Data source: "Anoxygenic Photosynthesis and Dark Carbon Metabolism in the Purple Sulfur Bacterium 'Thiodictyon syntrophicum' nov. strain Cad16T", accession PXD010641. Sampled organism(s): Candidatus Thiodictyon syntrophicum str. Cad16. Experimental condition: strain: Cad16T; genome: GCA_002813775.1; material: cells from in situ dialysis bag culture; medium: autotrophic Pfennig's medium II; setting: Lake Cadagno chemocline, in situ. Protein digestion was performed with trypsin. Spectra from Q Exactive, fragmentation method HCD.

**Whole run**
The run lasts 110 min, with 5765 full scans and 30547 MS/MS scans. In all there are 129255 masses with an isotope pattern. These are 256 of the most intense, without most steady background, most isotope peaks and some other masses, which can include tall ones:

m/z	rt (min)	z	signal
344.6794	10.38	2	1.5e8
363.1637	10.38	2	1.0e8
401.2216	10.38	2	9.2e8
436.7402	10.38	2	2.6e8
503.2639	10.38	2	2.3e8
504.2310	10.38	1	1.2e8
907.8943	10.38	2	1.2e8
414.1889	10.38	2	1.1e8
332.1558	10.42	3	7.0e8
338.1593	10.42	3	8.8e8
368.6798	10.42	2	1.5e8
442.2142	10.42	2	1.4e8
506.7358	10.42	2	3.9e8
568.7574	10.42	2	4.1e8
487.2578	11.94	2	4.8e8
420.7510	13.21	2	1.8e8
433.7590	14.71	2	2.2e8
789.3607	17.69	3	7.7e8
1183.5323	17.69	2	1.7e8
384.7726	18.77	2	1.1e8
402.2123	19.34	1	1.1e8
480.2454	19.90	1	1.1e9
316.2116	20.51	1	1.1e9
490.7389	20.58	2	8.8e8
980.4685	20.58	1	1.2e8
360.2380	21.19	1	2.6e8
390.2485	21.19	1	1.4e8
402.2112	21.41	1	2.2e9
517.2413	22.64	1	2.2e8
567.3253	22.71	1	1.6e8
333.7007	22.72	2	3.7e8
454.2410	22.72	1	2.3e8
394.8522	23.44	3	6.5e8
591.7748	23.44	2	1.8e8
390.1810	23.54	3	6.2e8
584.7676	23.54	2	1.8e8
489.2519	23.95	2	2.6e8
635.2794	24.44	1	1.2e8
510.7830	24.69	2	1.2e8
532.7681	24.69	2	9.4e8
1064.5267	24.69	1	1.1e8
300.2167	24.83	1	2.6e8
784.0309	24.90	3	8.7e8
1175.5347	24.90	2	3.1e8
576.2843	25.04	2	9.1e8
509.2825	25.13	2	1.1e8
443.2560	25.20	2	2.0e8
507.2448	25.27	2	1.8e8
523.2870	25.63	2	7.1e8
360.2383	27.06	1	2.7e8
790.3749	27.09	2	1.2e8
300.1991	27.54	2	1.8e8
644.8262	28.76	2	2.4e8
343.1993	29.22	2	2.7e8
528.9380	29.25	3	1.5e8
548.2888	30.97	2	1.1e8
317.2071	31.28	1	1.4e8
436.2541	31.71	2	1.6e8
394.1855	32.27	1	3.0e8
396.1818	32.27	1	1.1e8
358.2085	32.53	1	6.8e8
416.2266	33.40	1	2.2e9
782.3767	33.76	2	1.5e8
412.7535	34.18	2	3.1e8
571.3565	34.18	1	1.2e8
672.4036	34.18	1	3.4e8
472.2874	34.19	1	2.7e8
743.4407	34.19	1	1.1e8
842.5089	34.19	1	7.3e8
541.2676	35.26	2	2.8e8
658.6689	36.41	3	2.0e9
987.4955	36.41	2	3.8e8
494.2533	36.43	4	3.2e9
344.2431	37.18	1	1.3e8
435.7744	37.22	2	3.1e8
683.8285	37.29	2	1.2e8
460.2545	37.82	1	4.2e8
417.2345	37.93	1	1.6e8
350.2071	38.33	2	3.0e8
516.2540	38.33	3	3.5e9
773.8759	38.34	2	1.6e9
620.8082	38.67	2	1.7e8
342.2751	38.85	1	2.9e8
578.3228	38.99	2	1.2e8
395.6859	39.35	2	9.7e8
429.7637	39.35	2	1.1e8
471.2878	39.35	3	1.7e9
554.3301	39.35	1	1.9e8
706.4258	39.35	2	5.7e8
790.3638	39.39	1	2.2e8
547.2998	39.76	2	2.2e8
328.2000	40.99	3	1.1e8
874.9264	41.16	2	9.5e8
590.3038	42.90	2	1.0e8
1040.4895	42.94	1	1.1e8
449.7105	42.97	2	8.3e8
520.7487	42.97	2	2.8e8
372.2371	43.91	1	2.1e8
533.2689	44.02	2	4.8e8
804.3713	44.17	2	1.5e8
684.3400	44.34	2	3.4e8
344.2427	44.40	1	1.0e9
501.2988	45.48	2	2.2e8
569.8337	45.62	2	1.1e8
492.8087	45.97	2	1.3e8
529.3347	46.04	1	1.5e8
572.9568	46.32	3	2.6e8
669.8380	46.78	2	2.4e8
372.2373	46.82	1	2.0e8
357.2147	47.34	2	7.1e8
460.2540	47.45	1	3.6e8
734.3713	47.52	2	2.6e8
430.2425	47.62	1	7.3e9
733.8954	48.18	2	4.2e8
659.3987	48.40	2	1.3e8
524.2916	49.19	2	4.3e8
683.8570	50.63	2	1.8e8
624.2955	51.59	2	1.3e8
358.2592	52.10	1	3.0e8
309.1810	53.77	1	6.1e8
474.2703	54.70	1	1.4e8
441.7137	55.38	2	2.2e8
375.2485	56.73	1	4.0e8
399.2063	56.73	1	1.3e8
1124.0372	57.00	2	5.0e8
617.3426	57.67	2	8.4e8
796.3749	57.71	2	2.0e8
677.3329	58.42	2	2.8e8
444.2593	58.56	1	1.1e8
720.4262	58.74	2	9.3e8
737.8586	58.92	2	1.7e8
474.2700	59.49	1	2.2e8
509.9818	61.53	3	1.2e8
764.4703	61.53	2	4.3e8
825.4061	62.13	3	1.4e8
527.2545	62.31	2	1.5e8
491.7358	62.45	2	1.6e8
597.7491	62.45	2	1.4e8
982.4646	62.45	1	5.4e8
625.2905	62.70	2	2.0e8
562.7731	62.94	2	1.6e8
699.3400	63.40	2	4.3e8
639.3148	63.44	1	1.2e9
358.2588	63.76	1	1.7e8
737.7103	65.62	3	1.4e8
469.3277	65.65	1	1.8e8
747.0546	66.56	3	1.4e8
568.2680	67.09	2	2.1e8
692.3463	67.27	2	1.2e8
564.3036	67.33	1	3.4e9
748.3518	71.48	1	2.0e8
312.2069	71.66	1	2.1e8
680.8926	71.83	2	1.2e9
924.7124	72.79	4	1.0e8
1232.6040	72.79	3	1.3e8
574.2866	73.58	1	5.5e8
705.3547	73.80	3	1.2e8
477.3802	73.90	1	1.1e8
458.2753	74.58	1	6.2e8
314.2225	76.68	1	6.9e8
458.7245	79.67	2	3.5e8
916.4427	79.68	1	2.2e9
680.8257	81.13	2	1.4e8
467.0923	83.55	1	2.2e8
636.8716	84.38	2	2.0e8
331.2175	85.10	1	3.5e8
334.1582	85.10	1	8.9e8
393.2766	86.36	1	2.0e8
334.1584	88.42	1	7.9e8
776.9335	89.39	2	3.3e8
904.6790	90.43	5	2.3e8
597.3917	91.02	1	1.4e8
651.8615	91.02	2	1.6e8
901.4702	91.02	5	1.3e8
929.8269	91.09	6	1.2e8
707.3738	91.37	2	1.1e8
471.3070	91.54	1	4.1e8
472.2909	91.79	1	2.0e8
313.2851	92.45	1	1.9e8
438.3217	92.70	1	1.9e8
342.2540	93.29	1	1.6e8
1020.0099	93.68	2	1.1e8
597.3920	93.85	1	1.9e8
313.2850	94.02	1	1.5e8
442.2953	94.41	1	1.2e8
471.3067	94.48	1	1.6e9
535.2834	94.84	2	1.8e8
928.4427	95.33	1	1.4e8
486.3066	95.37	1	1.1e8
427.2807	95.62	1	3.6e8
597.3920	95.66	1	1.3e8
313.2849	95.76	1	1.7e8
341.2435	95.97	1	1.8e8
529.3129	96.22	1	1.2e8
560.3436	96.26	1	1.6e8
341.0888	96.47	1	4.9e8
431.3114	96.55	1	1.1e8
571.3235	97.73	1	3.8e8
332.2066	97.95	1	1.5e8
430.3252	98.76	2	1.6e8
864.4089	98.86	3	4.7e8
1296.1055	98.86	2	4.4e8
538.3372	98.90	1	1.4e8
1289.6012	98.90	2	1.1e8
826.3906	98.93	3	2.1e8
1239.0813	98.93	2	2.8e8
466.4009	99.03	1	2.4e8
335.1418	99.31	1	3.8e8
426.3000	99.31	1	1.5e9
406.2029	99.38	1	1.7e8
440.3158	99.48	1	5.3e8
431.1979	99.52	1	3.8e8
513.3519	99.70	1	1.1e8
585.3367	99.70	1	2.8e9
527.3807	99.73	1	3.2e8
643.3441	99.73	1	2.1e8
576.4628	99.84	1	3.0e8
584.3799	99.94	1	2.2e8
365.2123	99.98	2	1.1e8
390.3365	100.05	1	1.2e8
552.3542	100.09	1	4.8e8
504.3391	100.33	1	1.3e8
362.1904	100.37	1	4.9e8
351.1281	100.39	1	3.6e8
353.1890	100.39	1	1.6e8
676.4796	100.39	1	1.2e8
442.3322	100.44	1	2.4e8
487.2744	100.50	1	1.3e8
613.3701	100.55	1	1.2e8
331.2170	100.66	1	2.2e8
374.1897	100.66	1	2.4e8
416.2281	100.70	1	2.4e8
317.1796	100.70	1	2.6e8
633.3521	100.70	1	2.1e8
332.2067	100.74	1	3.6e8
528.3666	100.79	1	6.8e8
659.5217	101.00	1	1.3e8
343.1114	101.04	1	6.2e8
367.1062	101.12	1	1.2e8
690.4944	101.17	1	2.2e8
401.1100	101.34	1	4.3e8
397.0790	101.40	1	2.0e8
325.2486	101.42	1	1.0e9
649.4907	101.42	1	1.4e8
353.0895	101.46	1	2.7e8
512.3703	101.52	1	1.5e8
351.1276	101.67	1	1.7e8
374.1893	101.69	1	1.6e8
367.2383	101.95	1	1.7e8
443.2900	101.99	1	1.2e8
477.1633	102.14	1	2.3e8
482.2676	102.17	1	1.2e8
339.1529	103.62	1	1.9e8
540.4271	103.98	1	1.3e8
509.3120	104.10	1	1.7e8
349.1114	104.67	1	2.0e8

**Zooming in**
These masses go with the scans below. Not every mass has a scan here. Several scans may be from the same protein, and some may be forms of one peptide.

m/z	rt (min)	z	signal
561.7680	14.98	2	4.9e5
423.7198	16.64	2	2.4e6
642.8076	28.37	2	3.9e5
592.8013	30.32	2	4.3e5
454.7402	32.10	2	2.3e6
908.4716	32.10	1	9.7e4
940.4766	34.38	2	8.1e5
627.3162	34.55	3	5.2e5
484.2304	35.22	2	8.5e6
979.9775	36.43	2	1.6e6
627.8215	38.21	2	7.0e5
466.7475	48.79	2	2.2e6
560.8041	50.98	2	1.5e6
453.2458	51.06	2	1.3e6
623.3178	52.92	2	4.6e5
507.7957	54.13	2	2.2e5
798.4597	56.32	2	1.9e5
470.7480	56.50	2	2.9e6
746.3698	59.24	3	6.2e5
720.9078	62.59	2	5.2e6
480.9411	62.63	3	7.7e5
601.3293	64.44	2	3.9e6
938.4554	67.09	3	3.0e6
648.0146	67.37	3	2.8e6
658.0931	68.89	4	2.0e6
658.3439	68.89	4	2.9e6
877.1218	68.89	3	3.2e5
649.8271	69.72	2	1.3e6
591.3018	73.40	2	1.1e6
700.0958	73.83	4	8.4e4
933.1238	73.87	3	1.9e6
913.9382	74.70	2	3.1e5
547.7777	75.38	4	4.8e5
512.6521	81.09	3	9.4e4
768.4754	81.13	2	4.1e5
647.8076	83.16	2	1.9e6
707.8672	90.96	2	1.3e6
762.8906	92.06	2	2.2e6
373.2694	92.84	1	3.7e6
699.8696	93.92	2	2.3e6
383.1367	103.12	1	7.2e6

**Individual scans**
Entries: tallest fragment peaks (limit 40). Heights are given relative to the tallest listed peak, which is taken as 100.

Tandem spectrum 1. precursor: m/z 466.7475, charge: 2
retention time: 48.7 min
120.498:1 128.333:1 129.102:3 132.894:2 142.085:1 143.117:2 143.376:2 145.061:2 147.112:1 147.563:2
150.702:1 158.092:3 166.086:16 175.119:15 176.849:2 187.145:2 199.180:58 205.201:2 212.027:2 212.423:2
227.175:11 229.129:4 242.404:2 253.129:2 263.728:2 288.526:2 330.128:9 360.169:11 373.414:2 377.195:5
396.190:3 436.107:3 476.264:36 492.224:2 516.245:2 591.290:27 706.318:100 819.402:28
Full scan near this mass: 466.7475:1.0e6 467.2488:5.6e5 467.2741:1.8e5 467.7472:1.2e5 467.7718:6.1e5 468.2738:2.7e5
Peaks accounted for: y1-NH3 (158.092), y1 (175.119), a2 (199.180), b2 (227.175), y2-NH3 (229.129), internal-DDV (330.128), y3-NH3 (360.169), y3 (377.195), y4 (476.264), y5 (591.290), y6 (706.318), y7 (819.402)
Likeliest peptide: LLDDVMAR
Chance of being right: 99%
Competing matches: none found
Protein: Protein GrpE (grpE, A0A2K8UH96, Candidatus Thiodictyon)

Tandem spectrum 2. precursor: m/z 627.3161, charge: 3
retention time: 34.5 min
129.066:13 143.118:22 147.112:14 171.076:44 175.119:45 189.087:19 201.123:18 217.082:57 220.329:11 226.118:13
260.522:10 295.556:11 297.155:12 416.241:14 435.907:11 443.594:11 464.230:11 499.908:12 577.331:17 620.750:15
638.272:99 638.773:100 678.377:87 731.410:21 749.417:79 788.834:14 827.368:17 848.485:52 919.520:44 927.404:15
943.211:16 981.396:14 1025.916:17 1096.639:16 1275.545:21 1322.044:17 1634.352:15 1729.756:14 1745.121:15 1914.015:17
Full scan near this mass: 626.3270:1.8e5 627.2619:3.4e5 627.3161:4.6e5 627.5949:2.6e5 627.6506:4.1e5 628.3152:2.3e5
Peaks accounted for: y1 (175.119), b2 (201.123), y5 (577.331), y6 (678.377), y7-H2O (731.410), y7 (749.417), y8 (848.485), y9 (919.520)
Likeliest peptide: VTDNSGNTATAVATTTTVR
Chance of being right: 90%
Competing matches: none found
Protein: PKD domain-containing protein (THSYN_14495, A0A2K8U8X0, Candidatus Thiodictyon)

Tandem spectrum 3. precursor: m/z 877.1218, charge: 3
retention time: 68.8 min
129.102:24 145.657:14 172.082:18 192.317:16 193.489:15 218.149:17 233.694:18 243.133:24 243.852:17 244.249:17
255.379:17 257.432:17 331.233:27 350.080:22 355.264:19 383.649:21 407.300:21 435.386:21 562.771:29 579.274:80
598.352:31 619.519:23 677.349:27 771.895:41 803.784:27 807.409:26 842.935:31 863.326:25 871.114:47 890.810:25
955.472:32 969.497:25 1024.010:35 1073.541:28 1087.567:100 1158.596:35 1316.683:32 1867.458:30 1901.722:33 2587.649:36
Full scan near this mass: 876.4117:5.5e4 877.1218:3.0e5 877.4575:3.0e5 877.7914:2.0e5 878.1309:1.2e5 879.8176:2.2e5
Peaks accounted for: y1-H2O (129.102), y2 (218.149), b2 (243.133), y3 (331.233), b14²⁺ (771.895), b15²⁺ (807.409), b16²⁺ (842.935), parent-H2O³⁺ (871.114), y19²⁺ (955.472), y20²⁺ (1024.010), y21²⁺ (1073.541), y11 (1087.567), y12 (1158.596), b12-H2O (1316.683)
Likeliest peptide: ELLQVHDSLELGHAAALEEGADIAK
Chance of being right: 90%
Competing matches: none found
Protein: Protein GrpE (grpE, A0A2K8UH96, Candidatus Thiodictyon)

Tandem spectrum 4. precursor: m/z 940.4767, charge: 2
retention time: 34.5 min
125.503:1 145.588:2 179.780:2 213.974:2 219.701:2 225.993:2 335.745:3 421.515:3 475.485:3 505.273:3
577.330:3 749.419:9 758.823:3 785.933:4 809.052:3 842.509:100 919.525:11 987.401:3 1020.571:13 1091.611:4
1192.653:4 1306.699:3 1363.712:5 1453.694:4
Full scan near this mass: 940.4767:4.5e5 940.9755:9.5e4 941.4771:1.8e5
Same neutral mass as scan 2, at another charge and at about the same time. Shared peaks include that scan's y5, y7 and y9.
Peaks accounted for: y5 (577.330), y7 (749.419), y9 (919.525), y10 (1020.571), y11 (1091.611), y12 (1192.653), y13 (1306.699), y14 (1363.712)
Likeliest peptide: VTDNSGNTATAVATTTTVR
Chance of being right: 90%
Competing matches: none found
Protein: PKD domain-containing protein (THSYN_14495, A0A2K8U8X0, Candidatus Thiodictyon)

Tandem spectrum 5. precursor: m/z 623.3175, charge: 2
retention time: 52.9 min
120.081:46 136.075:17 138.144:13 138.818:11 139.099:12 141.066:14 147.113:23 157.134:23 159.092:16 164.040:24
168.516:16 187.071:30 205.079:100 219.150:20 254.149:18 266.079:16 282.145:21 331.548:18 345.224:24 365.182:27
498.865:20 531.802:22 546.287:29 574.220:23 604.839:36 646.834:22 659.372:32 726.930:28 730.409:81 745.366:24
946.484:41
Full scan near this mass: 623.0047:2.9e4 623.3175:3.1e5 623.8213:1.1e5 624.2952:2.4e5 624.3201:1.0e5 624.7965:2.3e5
Peaks accounted for: y1 (147.113), b2 (187.071), b3-H2O (282.145), y5 (546.287), y6 (659.372), y7 (730.409), y9 (946.484)
Likeliest peptide: EGLTDALVQGDK
Chance of being right: 99%
Competing matches: none found
Protein: Bacterial virulence domain-containing protein (THSYN_31685, A0A2K8UIT4, Candidatus Thiodictyon)

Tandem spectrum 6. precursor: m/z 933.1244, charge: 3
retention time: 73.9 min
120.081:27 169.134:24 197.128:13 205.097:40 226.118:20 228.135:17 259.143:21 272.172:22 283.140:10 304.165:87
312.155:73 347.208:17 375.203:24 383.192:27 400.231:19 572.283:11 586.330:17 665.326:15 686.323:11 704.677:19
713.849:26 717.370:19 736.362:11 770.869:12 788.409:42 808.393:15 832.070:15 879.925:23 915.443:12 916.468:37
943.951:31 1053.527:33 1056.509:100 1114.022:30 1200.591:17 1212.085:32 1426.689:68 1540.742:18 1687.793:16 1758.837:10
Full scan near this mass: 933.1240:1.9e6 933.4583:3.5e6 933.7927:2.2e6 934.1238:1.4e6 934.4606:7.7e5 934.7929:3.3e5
Peaks accounted for: Imm-F (120.081), internal-PV-CO (169.134), internal-PV (197.128), b2 (205.097), internal-PQ (226.118), internal-VQ (228.135), y2 (272.172), internal-PQG (283.140), b3 (304.165), internal-PVD (312.155), a4 (347.208), b4 (375.203), internal-APVD (383.192), y3 (400.231), internal-PQGAAF (572.283), y5 (586.330), y11²⁺ (665.326), y12²⁺ (713.849), y6 (717.370), y13²⁺ (770.869), y7 (788.409), y23³⁺ (832.070), y15²⁺ (879.925), y16²⁺ (915.443), y8 (916.468), y17²⁺ (943.951), y9 (1053.527), y19²⁺ (1056.509), y20²⁺ (1114.022), y10 (1200.591), y22²⁺ (1212.085), y12 (1426.689), y13 (1540.742), y14 (1687.793), y15 (1758.837)
Likeliest peptide: FGVAPVDPQGAAFNPEFHQAMSVQPR
Chance of being right: 99%
Competing matches: none found
Protein: Protein GrpE (grpE, A0A2K8UH96, Candidatus Thiodictyon)

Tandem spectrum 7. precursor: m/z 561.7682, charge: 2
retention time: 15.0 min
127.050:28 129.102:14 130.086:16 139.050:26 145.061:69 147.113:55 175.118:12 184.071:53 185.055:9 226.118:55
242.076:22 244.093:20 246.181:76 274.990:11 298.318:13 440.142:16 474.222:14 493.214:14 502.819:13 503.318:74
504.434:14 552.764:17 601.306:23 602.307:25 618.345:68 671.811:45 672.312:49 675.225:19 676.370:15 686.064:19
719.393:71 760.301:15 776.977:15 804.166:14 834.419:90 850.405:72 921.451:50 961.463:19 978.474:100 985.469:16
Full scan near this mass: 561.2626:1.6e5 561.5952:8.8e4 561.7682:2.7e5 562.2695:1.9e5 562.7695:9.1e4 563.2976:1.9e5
Peaks accounted for: b2-H2O (127.050), y1-H2O (129.102), y1-NH3 (130.086), b2 (145.061), y1 (147.113), b3-H2O (184.071), y2 (246.181), y5 (503.318), parent-H2O²⁺ (552.764), y6 (618.345), y7 (719.393), y8 (834.419), y9 (921.451), y10 (978.474)
Likeliest peptide: GSGSDTDGSIVK
Chance of being right: 99%
Competing matches: none found
Protein: PKD domain-containing protein (THSYN_14495, A0A2K8U8X0, Candidatus Thiodictyon)

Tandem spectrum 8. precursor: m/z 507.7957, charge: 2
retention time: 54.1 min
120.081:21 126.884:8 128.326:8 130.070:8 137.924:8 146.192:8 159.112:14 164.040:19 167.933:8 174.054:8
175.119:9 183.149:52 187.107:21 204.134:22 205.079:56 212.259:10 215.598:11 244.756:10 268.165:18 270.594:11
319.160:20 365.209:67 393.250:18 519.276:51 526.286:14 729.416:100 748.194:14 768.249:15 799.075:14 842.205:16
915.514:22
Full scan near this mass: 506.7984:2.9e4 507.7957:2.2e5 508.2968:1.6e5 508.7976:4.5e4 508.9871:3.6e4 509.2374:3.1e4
Peaks accounted for: a2 (159.112), b2 (187.107), y2 (204.134), b3-H2O (268.165), y3 (319.160), y7²⁺ (365.209), y5 (519.276), internal-PISLD (526.286), y7 (729.416), y9 (915.514)
Likeliest peptide: VSVPISLDGK
Chance of being right: 99%
Competing matches: none found
Protein: PKD domain-containing protein (THSYN_14495, A0A2K8U8X0, Candidatus Thiodictyon)

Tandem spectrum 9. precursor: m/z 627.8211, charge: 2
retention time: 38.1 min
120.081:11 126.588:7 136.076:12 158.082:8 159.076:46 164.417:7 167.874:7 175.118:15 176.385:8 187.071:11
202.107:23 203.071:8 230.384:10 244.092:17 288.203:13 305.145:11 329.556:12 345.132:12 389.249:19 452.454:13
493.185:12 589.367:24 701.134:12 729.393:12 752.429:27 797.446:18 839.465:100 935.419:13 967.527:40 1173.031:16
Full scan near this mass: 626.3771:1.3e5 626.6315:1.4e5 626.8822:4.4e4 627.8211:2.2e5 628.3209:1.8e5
Peaks accounted for: Imm-Y (136.076), b2 (159.076), y1 (175.118), internal-GE (187.071), y2 (288.203), y3 (389.249), y5 (589.367), y6 (752.429), y7 (839.465), y8 (967.527)
Likeliest peptide: TGEQSYTVTLR
Chance of being right: 99%
Competing matches: none found
Protein: PKD domain-containing protein (THSYN_14495, A0A2K8U8X0, Candidatus Thiodictyon)

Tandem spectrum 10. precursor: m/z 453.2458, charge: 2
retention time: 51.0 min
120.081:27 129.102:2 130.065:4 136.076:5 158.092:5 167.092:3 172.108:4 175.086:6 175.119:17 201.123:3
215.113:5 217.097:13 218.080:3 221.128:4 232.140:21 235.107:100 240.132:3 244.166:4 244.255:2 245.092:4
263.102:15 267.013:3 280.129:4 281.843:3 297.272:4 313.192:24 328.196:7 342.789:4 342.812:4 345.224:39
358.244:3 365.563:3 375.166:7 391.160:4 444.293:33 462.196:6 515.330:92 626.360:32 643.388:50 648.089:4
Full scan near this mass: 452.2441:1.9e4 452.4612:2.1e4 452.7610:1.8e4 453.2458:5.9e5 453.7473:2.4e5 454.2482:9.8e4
Peaks accounted for: Imm-F (120.081), y1-NH3 (158.092), y1 (175.119), y2-NH3 (215.113), y2 (232.140), a2 (235.107), b2-H2O (245.092), b2 (263.102), y3-NH3 (328.196), y3 (345.224), b3 (391.160), y4 (444.293), b4 (462.196), y5 (515.330), y6-NH3 (626.360), y6 (643.388)
Likeliest peptide: DFQAVIGR
Chance of being right: 99%
Competing matches: none found
Protein: Tryptophan synthase beta chain (trpB, A0A2K8UGL7, Candidatus Thiodictyon)

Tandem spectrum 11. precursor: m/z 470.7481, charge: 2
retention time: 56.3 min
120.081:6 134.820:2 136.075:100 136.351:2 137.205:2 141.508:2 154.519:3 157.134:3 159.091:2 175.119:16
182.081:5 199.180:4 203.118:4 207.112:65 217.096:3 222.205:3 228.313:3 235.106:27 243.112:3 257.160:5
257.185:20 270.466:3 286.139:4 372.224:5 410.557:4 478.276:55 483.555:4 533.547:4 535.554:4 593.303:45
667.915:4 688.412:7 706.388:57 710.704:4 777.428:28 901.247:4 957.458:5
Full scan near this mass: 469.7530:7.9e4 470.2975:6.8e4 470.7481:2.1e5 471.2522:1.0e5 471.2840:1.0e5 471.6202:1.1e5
Peaks accounted for: Imm-F (120.081), Imm-Y (136.075), y1 (175.119), a2 (207.112), b2-H2O (217.096), b2 (235.106), y2-NH3 (257.160), internal-LDG (286.139), y4 (478.276), y5 (593.303), y6 (706.388), y7 (777.428)
Likeliest peptide: YALDGFVR
Chance of being right: 99%
Competing matches: none found
Protein: Protein GrpE (grpE, A0A2K8UH96, Candidatus Thiodictyon)

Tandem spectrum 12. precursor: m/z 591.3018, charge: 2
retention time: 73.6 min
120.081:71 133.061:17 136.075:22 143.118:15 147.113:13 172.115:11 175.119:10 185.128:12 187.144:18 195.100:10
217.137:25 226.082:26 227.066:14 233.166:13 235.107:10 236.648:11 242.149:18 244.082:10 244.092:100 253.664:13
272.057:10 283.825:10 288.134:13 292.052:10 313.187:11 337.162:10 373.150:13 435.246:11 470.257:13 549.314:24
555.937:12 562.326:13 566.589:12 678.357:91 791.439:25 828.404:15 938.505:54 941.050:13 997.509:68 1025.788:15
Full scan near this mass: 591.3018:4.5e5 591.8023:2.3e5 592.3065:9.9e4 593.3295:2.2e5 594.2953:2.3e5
Peaks accounted for: Imm-F (120.081), y1 (175.119), b2-H2O (226.082), b2-NH3 (227.066), b2 (244.092), b3-H2O (373.150), y4 (549.314), y5 (678.357), y6 (791.439), y7 (938.505)
Likeliest peptide: ENFIEFINR
Chance of being right: 99%
Competing matches: none found
Protein: AB hydrolase-1 domain-containing protein (THSYN_20910, A0A2K8UC46, Candidatus Thiodictyon)

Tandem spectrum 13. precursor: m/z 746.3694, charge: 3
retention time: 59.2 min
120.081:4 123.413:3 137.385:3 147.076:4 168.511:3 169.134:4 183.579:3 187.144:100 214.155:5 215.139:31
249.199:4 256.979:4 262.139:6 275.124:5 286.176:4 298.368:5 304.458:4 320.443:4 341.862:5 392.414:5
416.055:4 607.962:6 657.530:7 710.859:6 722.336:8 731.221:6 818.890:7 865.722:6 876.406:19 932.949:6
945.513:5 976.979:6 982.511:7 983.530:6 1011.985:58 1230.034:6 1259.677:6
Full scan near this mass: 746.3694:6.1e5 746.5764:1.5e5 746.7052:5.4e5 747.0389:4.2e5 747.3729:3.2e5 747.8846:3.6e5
Peaks accounted for: Imm-F (120.081), a2 (187.144), b2 (215.139), y2 (262.139), b3 (286.176), y12²⁺ (710.859), b13-H2O²⁺ (722.336), y14²⁺ (818.890), y15²⁺ (876.406), y16²⁺ (932.949), y18²⁺ (1011.985)
Likeliest peptide: TIASLDSEPDRFEVNTSIDK
Chance of being right: 90%
Competing matches: none found
Protein: Uncharacterized protein (THSYN_29770, A0A2K8UHV7, Candidatus Thiodictyon)

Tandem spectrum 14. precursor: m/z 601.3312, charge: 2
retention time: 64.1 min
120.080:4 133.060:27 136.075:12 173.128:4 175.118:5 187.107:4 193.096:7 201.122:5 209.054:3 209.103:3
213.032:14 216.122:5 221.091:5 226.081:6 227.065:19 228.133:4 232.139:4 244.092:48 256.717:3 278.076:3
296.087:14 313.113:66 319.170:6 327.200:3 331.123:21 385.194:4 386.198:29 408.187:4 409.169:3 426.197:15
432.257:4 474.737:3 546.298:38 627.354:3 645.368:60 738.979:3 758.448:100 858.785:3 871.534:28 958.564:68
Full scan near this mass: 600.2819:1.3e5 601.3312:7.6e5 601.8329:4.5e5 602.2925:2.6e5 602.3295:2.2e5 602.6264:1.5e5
Peaks accounted for: internal-SI-CO (173.128), y1 (175.118), internal-SI (201.122), b2-H2O (226.081), b2-NH3 (227.065), internal-NL (228.133), y2 (232.139), b2 (244.092), b3-H2O (313.113), y3 (319.170), internal-LVN (327.200), b3 (331.123), b4-H2O (426.197), y4 (432.257), y5 (546.298), y6-H2O (627.354), y6 (645.368), y7 (758.448), y8 (871.534), y9 (958.564)
Likeliest peptide: DQSILVNLSGR
Chance of being right: 99%
Competing matches: none found
Protein: Tryptophan synthase beta chain (trpB, A0A2K8UGL7, Candidatus Thiodictyon)

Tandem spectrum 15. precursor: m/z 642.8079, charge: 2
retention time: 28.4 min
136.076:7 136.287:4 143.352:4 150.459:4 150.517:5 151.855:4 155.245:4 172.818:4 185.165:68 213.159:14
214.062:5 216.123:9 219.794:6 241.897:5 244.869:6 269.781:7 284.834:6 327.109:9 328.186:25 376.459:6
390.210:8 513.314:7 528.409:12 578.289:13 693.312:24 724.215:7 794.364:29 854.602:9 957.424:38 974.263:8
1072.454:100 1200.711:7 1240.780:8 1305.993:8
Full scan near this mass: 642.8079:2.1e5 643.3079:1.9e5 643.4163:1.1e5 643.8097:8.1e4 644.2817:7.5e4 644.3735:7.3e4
Peaks accounted for: Imm-Y (136.076), a2 (185.165), b2 (213.159), b3 (328.186), y4 (390.210), y6 (578.289), y7 (693.312), b7 (794.364), y9 (957.424), y10 (1072.454)
Likeliest peptide: VIDYTDSTGGTR
Chance of being right: 99%
Competing matches: none found
Protein: PKD domain-containing protein (THSYN_14495, A0A2K8U8X0, Candidatus Thiodictyon)

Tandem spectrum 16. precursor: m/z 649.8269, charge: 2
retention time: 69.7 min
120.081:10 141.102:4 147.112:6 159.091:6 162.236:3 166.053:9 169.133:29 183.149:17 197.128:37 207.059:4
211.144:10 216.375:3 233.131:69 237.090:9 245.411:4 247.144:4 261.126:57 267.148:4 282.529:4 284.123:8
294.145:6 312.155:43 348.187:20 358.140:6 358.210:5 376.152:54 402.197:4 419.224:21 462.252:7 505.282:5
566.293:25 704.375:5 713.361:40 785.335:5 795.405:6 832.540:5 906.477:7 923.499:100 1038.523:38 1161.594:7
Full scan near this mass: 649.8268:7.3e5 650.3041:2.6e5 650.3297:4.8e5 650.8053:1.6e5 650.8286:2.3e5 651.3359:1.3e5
Peaks accounted for: Imm-F (120.081), y1 (147.112), internal-PI-CO (183.149), b2-CH4SO (197.128), internal-PI (211.144), a2 (233.131), b2 (261.126), b3-CH4SO (312.155), y3 (348.187), b3-H2O (358.140), internal-PIF (358.210), b3 (376.152), y4-NH3 (402.197), y4 (419.224), y8²⁺ (462.252), internal-PIFF (505.282), y5 (566.293), y6 (713.361), y8-NH3 (906.477), y8 (923.499), y9 (1038.523)
Likeliest peptide: M(ox)LDPIFFANSK
Chance of being right: 99%
Competing matches: none found
Protein: AB hydrolase-1 domain-containing protein (THSYN_20910, A0A2K8UC46, Candidatus Thiodictyon)

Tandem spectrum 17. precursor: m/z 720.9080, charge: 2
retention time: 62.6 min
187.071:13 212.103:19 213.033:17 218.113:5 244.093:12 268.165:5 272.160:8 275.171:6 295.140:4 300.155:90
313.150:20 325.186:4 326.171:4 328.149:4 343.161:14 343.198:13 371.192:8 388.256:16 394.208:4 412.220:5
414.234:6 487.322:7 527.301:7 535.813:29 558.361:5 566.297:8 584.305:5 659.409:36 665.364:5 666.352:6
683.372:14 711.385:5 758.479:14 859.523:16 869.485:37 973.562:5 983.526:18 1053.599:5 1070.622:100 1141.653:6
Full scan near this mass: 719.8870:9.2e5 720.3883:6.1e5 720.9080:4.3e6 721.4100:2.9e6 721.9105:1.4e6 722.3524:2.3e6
Peaks accounted for: b2 (187.071), internal-PN (212.103), a3 (272.160), y2 (275.171), internal-PNT-H2O (295.140), b3 (300.155), internal-PNT (313.150), a4 (343.198), b4 (371.192), y3 (388.256), internal-PNTV (412.220), y4 (487.322), y10-NH3²⁺ (527.301), y10²⁺ (535.813), y5 (558.361), internal-PNTVTA (584.305), y6 (659.409), y7 (758.479), y8 (859.523), y9 (973.562), y10-NH3 (1053.599), y10 (1070.622), y11 (1141.653)
Likeliest peptide: ADLAPNTVTAVLQK
Chance of being right: 99%
Competing matches: none found
Protein: Protein GrpE (grpE, A0A2K8UH96, Candidatus Thiodictyon)

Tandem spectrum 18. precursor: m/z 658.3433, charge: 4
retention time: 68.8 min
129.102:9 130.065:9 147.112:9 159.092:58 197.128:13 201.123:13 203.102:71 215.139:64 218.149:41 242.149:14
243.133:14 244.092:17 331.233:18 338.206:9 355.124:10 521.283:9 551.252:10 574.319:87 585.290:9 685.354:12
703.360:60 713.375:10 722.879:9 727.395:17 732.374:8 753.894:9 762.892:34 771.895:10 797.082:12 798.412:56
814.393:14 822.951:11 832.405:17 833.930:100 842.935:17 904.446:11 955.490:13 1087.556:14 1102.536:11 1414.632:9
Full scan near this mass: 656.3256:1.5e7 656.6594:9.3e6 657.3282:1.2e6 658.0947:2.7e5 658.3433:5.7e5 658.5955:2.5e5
Peaks accounted for: y1-H2O (129.102), y1 (147.112), y2-NH3 (201.123), a2 (215.139), y2 (218.149), internal-LQ (242.149), b2 (243.133), internal-GAD (244.092), y3 (331.233), b3-H2O (338.206), y6 (574.319), y7-H2O (685.354), y7 (703.360), b14-H2O²⁺ (762.892), b14²⁺ (771.895), b15-H2O²⁺ (798.412), y8-H2O (814.393), y8 (832.405), b16-H2O²⁺ (833.930), b16²⁺ (842.935), b8-H2O (904.446), y11 (1087.556)
Likeliest peptide: ELLQVHDSLELGHAAALEEGADIAK via the M+1 peak
Chance of being right: 90%
Competing matches: none found
Protein: Protein GrpE (grpE, A0A2K8UH96, Candidatus Thiodictyon)

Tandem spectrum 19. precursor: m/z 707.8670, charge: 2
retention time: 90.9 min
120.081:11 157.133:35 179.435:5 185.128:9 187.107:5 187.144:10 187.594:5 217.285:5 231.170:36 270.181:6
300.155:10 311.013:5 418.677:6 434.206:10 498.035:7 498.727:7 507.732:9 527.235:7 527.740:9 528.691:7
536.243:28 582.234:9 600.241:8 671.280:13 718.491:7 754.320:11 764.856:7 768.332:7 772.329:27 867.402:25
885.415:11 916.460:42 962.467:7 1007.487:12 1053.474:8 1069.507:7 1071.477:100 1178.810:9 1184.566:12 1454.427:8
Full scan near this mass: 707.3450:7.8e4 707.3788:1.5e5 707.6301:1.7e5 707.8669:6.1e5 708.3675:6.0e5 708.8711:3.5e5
Peaks accounted for: y2 (231.170), internal-GLV (270.181), internal-LEG (300.155), b8-H2O²⁺ (434.206), b9-H2O²⁺ (498.727), b9²⁺ (507.732), b10-H2O²⁺ (527.235), b10-H2O²⁺ iso1 (527.740), b10²⁺ (536.243), b5-H2O (582.234), b5 (600.241), b6 (671.280), b7-H2O (754.320), b7 (772.329), b8-H2O (867.402), b8 (885.415), b10-H2O (1053.474), b10 (1071.477), b11 (1184.566)
Likeliest peptide: DM(ox)HTVATLEGLVL
Chance of being right: 99%
Competing matches: none found
Protein: Tryptophan synthase beta chain (trpB, A0A2K8UGL7, Candidatus Thiodictyon)

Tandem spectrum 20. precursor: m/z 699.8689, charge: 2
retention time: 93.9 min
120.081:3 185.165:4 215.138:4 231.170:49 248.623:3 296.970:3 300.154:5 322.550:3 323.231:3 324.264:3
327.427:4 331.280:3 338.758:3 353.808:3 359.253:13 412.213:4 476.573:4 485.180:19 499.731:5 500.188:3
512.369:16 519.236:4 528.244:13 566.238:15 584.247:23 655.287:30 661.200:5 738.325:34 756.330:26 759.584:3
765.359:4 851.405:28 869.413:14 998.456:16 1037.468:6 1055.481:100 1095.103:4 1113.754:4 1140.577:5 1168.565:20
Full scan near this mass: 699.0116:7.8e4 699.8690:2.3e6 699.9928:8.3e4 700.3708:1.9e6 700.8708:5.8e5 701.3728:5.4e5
Against scan 19, this peptide measures about 16.00 Da lighter. Shared peaks include that scan's y2. Shifted by that mass, divided by the ion's charge: scan 19's b5 to 584.247, b6 to 655.287, b7 to 756.330, b8 to 869.413, b9²⁺ to 499.731.
Peaks accounted for: internal-TL (215.138), y2 (231.170), internal-LEG (300.154), b4 (485.180), b9²⁺ (499.731), b10-H2O²⁺ (519.236), b10²⁺ (528.244), b5-H2O (566.238), b5 (584.247), b6 (655.287), b7-H2O (738.325), b7 (756.330), b8-H2O (851.405), b8 (869.413), b9 (998.456), b10-H2O (1037.468), b10 (1055.481), b11 (1168.565)
Likeliest peptide: DMHTVATLEGLVL
Chance of being right: 99%
Competing matches: none found
Protein: Tryptophan synthase beta chain (trpB, A0A2K8UGL7, Candidatus Thiodictyon)

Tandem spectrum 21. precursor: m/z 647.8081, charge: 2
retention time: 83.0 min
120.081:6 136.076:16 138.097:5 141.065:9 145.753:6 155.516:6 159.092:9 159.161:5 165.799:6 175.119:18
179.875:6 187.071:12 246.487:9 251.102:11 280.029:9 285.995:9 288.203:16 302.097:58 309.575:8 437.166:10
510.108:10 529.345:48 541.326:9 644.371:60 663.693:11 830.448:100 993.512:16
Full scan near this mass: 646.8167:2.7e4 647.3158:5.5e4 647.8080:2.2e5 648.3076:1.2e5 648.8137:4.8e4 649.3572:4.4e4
Peaks accounted for: Imm-Y (136.076), Imm-W (159.092), y1 (175.119), b2 (187.071), y2 (288.203), b3 (302.097), y4 (529.345), y5 (644.371), y6 (830.448), y7 (993.512)
Likeliest peptide: ADDYWDQLLR
Chance of being right: 99%
Competing matches: none found
Protein: Protein GrpE (grpE, A0A2K8UH96, Candidatus Thiodictyon)

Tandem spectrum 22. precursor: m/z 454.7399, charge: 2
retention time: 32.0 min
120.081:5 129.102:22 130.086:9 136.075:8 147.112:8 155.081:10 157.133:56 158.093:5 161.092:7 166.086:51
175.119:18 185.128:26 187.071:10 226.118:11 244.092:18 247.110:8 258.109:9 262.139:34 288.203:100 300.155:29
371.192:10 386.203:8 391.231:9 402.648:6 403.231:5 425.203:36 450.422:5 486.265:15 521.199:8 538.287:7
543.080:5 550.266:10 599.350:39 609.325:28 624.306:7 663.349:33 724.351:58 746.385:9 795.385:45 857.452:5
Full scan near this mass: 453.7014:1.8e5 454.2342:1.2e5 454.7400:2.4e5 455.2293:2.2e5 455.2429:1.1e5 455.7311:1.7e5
Peaks accounted for: y1-H2O (129.102), y1-NH3 (130.086), Imm-Y (136.075), y1 (147.112), a2 (157.133), b2 (185.128), internal-AD (187.071), internal-ADA (258.109), y2 (262.139), b3 (300.155), b4 (371.192), y3 (425.203), y4 (538.287), y5 (609.325), y6 (724.351), y7 (795.385)
Likeliest peptide: LADALYDK
Chance of being right: 99%
Competing matches: none found
Protein: AB hydrolase-1 domain-containing protein (THSYN_20910, A0A2K8UC46, Candidatus Thiodictyon)

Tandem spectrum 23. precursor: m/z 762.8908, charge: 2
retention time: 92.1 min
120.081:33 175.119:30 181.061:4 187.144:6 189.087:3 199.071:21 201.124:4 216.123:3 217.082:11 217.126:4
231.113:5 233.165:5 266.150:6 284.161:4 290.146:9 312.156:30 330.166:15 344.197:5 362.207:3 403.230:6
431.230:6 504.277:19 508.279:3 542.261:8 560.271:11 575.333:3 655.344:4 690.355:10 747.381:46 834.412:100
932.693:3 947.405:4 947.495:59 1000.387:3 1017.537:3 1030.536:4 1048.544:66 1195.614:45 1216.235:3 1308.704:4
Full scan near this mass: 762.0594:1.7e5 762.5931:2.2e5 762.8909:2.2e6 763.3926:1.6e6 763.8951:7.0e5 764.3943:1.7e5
Peaks accounted for: Imm-F (120.081), y1 (175.119), a2 (189.087), b2-H2O (199.071), internal-SL (201.124), b2 (217.082), y2 (290.146), b3-H2O (312.156), b3 (330.166), internal-LFT-H2O (344.197), internal-LFT (362.207), y3 (403.230), y4 (504.277), b5-H2O (560.271), y5 (690.355), y6 (747.381), y7 (834.412), y8 (947.495), y9-H2O (1030.536), y9 (1048.544), y10 (1195.614), y11 (1308.704)
Likeliest peptide: ESLFTLSGWTLDR
Chance of being right: 99%
Competing matches: none found
Protein: AB hydrolase-1 domain-containing protein (THSYN_20910, A0A2K8UC46, Candidatus Thiodictyon)

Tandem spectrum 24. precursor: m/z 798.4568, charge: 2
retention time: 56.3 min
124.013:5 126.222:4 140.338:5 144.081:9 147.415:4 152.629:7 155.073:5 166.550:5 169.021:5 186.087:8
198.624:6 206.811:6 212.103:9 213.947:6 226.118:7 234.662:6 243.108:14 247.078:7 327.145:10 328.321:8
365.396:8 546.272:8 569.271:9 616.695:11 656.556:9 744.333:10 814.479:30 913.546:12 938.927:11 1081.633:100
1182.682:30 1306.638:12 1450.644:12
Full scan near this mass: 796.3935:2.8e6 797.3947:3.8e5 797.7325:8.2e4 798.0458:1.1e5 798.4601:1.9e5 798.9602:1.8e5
Peaks accounted for: y8 (814.479), y9 (913.546), y11 (1081.633), y12 (1182.682)
Likeliest peptide: AIASATPAVGTAPLTVR
Chance of being right: 90%
Competing matches: none found
Protein: PKD domain-containing protein (THSYN_14495, A0A2K8U8X0, Candidatus Thiodictyon)

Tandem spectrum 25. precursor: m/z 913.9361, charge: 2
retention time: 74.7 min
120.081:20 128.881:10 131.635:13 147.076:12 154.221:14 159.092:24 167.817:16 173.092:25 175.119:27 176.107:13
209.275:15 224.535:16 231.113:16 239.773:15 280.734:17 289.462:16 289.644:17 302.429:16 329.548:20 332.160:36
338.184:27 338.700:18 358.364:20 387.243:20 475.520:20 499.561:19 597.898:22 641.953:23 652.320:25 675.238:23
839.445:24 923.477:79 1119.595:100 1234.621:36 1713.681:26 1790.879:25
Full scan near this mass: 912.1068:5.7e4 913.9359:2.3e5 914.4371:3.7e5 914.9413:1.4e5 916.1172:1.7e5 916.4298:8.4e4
Peaks accounted for: Imm-F (120.081), Imm-W (159.092), internal-TA (173.092), y1 (175.119), b2-H2O (231.113), b3-H2O (332.160), y2 (338.184), y4 (652.320), y7 (923.477), y9 (1119.595), y10 (1234.621)
Likeliest peptide: FTTAGDDPVGTIQWYR
Chance of being right: 90%
Competing matches: none found
Protein: PKD domain-containing protein (THSYN_14495, A0A2K8U8X0, Candidatus Thiodictyon)

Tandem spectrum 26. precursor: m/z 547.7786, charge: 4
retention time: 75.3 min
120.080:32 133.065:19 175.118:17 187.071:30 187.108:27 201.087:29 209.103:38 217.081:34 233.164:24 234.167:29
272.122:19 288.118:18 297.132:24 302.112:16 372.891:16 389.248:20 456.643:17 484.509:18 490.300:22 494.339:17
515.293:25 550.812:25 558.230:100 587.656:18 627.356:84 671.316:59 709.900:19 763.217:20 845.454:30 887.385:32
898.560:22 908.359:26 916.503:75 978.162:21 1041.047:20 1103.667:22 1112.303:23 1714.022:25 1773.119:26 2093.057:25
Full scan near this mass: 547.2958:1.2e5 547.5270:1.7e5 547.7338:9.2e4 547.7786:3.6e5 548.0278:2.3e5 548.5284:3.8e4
Peaks accounted for: Imm-F (120.080), y1 (175.118), internal-DA (187.071), internal-AE (201.087), b2 (209.103), internal-TD (217.081), internal-AEA (272.122), internal-TDA (288.118), y3 (389.248), y4 (490.300), y9²⁺ (515.293), y10²⁺ (550.812), b5 (558.230), y5 (627.356), b6 (671.316), y7 (845.454), b8 (887.385), y8 (916.503)
Likeliest peptide: AHYDAITDAEALAAFHTLTR via the M+1 peak
Chance of being right: 99%
Competing matches: none found
Protein: Tryptophan synthase beta chain (trpB, A0A2K8UGL7, Candidatus Thiodictyon)

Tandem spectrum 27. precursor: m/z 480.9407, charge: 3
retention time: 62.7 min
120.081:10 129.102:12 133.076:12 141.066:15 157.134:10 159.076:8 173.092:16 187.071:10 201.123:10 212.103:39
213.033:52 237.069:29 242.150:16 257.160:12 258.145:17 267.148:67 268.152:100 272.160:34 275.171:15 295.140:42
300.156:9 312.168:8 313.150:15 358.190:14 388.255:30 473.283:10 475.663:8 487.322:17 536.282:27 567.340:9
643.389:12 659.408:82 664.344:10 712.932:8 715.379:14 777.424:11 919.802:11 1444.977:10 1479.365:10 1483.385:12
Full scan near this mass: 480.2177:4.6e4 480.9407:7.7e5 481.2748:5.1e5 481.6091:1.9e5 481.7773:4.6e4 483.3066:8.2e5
The same neutral mass as scan 17, at another charge and at about the same time. The peaks in common include that scan's b2, b3, y2, y3, y4 and y6.
Peaks accounted for: y1-H2O (129.102), a2 (159.076), b2 (187.071), y2-H2O (257.160), y2-NH3 (258.145), a3 (272.160), y2 (275.171), internal-PNT-H2O (295.140), b3 (300.156), internal-PNT (313.150), y3 (388.255), y4 (487.322), y6 (659.408)
Likeliest peptide: ADLAPNTVTAVLQK
Chance of being right: 90%
Competing matches: none found
Protein: Protein GrpE (grpE, A0A2K8UH96, Candidatus Thiodictyon)

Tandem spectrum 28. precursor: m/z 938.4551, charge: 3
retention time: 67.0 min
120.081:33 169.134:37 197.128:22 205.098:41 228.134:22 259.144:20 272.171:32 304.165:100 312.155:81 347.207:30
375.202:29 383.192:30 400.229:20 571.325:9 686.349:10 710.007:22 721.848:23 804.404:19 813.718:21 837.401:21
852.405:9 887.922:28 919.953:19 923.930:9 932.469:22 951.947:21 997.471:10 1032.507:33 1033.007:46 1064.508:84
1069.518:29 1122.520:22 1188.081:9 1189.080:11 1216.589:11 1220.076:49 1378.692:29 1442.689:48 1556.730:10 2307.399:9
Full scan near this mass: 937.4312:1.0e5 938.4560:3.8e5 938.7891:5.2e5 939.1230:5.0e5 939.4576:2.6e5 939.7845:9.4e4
Relative to scan 6, this peptide measures about 15.99 Da heavier. Shared peaks include that scan's b2, b3, b4, y2 and y3. Moved by the same mass: scan 6's y7 to 804.404, y8 to 932.469, y9 to 1069.518, y10 to 1216.589, y12 to 1442.689.
Peaks accounted for: Imm-F (120.081), internal-PV-CO (169.134), internal-PV (197.128), b2 (205.098), internal-VQ (228.134), y2 (272.171), b3 (304.165), internal-PVD (312.155), a4 (347.207), b4 (375.202), internal-APVD (383.192), y3 (400.229), b6 (571.325), b7 (686.349), y12²⁺ (721.848), y7 (804.404), y23³⁺ (837.401), y14²⁺ (852.405), y15²⁺ (887.922), y17-CH4SO²⁺ (919.953), y8 (932.469), y17²⁺ (951.947), y19-CH4SO²⁺ (1032.507), y19-CH4SO²⁺ iso1 (1033.007), y19²⁺ (1064.508), y9 (1069.518), y22-CH4SO²⁺ (1188.081), y10 (1216.589), y22²⁺ (1220.076), y12-CH4SO (1378.692), y12 (1442.689), y13 (1556.730)
Likeliest peptide: FGVAPVDPQGAAFNPEFHQAM(ox)SVQPR
Chance of being right: 99%
Competing matches: none found
Protein: Protein GrpE (grpE, A0A2K8UH96, Candidatus Thiodictyon)

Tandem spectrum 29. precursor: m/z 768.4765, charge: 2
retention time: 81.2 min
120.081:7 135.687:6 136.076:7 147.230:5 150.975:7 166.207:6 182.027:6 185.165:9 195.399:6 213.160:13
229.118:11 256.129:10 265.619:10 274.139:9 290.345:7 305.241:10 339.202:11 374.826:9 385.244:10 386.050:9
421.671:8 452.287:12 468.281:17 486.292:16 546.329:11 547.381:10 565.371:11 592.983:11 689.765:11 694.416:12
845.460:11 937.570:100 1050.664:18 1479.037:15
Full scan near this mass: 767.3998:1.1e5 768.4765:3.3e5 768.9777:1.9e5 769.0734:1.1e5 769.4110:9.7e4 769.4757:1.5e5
Peaks accounted for: a2 (185.165), b2 (213.160), internal-TTA-H2O (256.129), internal-TTA (274.139), internal-AIPG (339.202), internal-PGALI (452.287), b5-H2O (468.281), b5 (486.292), internal-PGALII (565.371), b10 (937.570), b11 (1050.664)
Likeliest peptide: VITTAIPGALIIEPK
Chance of being right: 90%
Competing matches: none found
Protein: dTDP-4-dehydrorhamnose 3,5-epimerase (THSYN_05900, A0A2K8U4M0, Candidatus Thiodictyon)

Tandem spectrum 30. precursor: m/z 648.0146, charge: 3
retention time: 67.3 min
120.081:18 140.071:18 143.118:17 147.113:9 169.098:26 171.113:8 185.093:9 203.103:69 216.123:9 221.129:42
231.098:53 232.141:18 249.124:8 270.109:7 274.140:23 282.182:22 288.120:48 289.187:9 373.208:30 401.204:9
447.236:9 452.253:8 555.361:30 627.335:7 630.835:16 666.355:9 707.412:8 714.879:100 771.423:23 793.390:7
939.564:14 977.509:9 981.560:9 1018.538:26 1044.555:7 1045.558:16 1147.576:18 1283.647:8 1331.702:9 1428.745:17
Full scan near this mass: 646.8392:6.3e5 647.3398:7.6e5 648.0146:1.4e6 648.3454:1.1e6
Peaks accounted for: internal-GI-CO (143.118), y1 (147.113), internal-PA (169.098), internal-GI (171.113), a2 (203.103), b2 (231.098), b3-H2O (270.109), internal-IPA (282.182), b3 (288.120), y3 (289.187), a4 (373.208), b4 (401.204), y4 (452.253), y12²⁺ (630.835), y13²⁺ (666.355), y7 (707.412), y14²⁺ (714.879), y15²⁺ (771.423), y10 (1018.538), y11 (1147.576), y13 (1331.702), y14 (1428.745)
Likeliest peptide: TEGIIPALESSHALAYAAK
Chance of being right: 99%
Competing matches: none found
Protein: Tryptophan synthase beta chain (trpB, A0A2K8UGL7, Candidatus Thiodictyon)

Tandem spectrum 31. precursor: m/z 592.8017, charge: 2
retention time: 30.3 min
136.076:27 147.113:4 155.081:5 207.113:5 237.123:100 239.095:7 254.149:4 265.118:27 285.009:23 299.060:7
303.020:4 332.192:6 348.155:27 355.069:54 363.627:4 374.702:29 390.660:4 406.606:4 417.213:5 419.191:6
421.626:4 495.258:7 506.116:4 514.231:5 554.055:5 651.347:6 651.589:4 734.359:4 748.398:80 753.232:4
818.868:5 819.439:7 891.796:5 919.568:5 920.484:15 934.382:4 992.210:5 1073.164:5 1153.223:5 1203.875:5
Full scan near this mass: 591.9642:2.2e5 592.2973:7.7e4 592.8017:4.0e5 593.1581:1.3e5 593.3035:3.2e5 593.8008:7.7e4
Peaks accounted for: Imm-Y (136.076), y1 (147.113), internal-PG (155.081), a2 (237.123), internal-PGV (254.149), b2 (265.118), y3 (332.192), b3-H2O (348.155), y7²⁺ (374.702), internal-PGVY (417.213), b4-H2O (419.191), y4 (495.258), y6 (651.347), y7 (748.398), y8 (819.439), y9 (920.484)
Likeliest peptide: TYTAPGVYNAK
Chance of being right: 99%
Competing matches: none found
Protein: PKD domain-containing protein (THSYN_14495, A0A2K8U8X0, Candidatus Thiodictyon)

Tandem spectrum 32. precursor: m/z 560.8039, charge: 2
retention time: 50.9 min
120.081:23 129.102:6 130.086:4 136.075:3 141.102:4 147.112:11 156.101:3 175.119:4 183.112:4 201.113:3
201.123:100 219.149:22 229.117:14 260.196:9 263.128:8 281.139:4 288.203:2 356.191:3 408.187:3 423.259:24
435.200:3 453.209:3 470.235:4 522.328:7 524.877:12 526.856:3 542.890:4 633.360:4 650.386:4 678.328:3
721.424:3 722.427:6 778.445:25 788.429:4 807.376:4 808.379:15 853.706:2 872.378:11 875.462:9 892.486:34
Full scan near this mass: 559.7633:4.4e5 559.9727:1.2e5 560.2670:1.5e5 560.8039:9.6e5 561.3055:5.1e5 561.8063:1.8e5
Peaks accounted for: y1-H2O (129.102), y1-NH3 (130.086), Imm-Y (136.075), y1 (147.112), a2 (201.123), b2 (229.117), y2 (260.196), internal-LNGA (356.191), y3 (423.259), b5-H2O (453.209), y4 (522.328), y5-NH3 (633.360), y5 (650.386), y6 (721.424), y7 (778.445), y8-NH3 (875.462), y8 (892.486)
Likeliest peptide: DLNGAQVYLK
Chance of being right: 99%
Competing matches: none found
Protein: Tryptophan synthase beta chain (trpB, A0A2K8UGL7, Candidatus Thiodictyon)

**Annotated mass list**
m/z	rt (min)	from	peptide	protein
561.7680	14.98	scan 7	GSGSDTDGSIVK	PKD domain-containing protein (A0A2K8U8X0)
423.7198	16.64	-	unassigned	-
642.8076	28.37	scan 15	VIDYTDSTGGTR	PKD domain-containing protein (A0A2K8U8X0)
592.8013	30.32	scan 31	TYTAPGVYNAK	PKD domain-containing protein (A0A2K8U8X0)
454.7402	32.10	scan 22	LADALYDK	AB hydrolase-1 domain-containing protein (A0A2K8UC46)
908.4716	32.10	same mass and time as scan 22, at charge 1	LADALYDK	AB hydrolase-1 domain-containing protein (A0A2K8UC46)
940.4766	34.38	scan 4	VTDNSGNTATAVATTTTVR	PKD domain-containing protein (A0A2K8U8X0)
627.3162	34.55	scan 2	VTDNSGNTATAVATTTTVR	PKD domain-containing protein (A0A2K8U8X0)
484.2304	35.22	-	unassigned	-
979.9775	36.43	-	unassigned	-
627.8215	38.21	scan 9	TGEQSYTVTLR	PKD domain-containing protein (A0A2K8U8X0)
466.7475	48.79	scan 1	LLDDVMAR	grpE
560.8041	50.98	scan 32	DLNGAQVYLK	trpB
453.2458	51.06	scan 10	DFQAVIGR	trpB
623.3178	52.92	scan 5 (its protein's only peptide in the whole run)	EGLTDALVQGDK	Bacterial virulence domain-containing protein (A0A2K8UIT4) (rests on one peptide)
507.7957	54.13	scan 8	VSVPISLDGK	PKD domain-containing protein (A0A2K8U8X0)
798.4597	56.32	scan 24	AIASATPAVGTAPLTVR	PKD domain-containing protein (A0A2K8U8X0)
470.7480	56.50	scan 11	YALDGFVR	grpE
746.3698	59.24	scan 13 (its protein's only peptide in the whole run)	TIASLDSEPDRFEVNTSIDK	Uncharacterized protein (A0A2K8UHV7) (rests on one peptide)
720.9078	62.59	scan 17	ADLAPNTVTAVLQK	grpE
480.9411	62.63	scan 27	ADLAPNTVTAVLQK	grpE
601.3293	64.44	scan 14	DQSILVNLSGR	trpB
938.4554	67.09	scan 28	FGVAPVDPQGAAFNPEFHQAM(ox)SVQPR	grpE
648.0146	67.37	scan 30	TEGIIPALESSHALAYAAK	trpB
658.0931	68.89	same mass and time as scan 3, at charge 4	ELLQVHDSLELGHAAALEEGADIAK	grpE
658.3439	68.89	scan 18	ELLQVHDSLELGHAAALEEGADIAK via the M+1 peak	grpE
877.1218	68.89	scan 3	ELLQVHDSLELGHAAALEEGADIAK	grpE
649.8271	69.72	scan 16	M(ox)LDPIFFANSK	AB hydrolase-1 domain-containing protein (A0A2K8UC46)
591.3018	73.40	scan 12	ENFIEFINR	AB hydrolase-1 domain-containing protein (A0A2K8UC46)
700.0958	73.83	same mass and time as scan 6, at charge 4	FGVAPVDPQGAAFNPEFHQAMSVQPR	grpE
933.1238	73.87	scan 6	FGVAPVDPQGAAFNPEFHQAMSVQPR	grpE
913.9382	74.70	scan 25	FTTAGDDPVGTIQWYR	PKD domain-containing protein (A0A2K8U8X0)
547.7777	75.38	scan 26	AHYDAITDAEALAAFHTLTR via the M+1 peak	trpB
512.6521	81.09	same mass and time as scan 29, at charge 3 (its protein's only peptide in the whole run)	VITTAIPGALIIEPK	dTDP-4-dehydrorhamnose 3,5-epimerase (A0A2K8U4M0) (rests on one peptide)
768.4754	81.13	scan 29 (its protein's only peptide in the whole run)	VITTAIPGALIIEPK	dTDP-4-dehydrorhamnose 3,5-epimerase (A0A2K8U4M0) (rests on one peptide)
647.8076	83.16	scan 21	ADDYWDQLLR	grpE
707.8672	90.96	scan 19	DM(ox)HTVATLEGLVL	trpB
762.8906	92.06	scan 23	ESLFTLSGWTLDR	AB hydrolase-1 domain-containing protein (A0A2K8UC46)
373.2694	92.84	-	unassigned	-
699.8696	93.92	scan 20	DMHTVATLEGLVL	trpB
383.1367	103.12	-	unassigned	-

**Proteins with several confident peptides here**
- Scans 1, 3, 6, 11, 17, 18, 21, 27 and 28: 6 peptides of Protein GrpE (grpE, A0A2K8UH96, Candidatus Thiodictyon). These scans cover residues 49-58, 80-112 and 123-170 of its 190 residues.
- Scans 2, 4, 7, 8, 9, 15, 24, 25 and 31: 8 peptides of PKD domain-containing protein (THSYN_14495, A0A2K8U8X0, Candidatus Thiodictyon). These scans cover residues 58-68, 261-270, 539-571, 593-603, 648-659, 696-714 and 1033-1044 of its 1266 residues.
- Scans 10, 14, 19, 20, 26, 30 and 32: 6 peptides of Tryptophan synthase beta chain (trpB, A0A2K8UGL7, Candidatus Thiodictyon). These scans cover residues 83-92, 219-226, 338-376, 384-394 and 398-410 of its 410 residues.
- Scans 12, 16, 22 and 23: 4 peptides of AB hydrolase-1 domain-containing protein (THSYN_20910, A0A2K8UC46, Candidatus Thiodictyon). These scans cover residues 1-11, 58-66 and 79-99 of its 328 residues.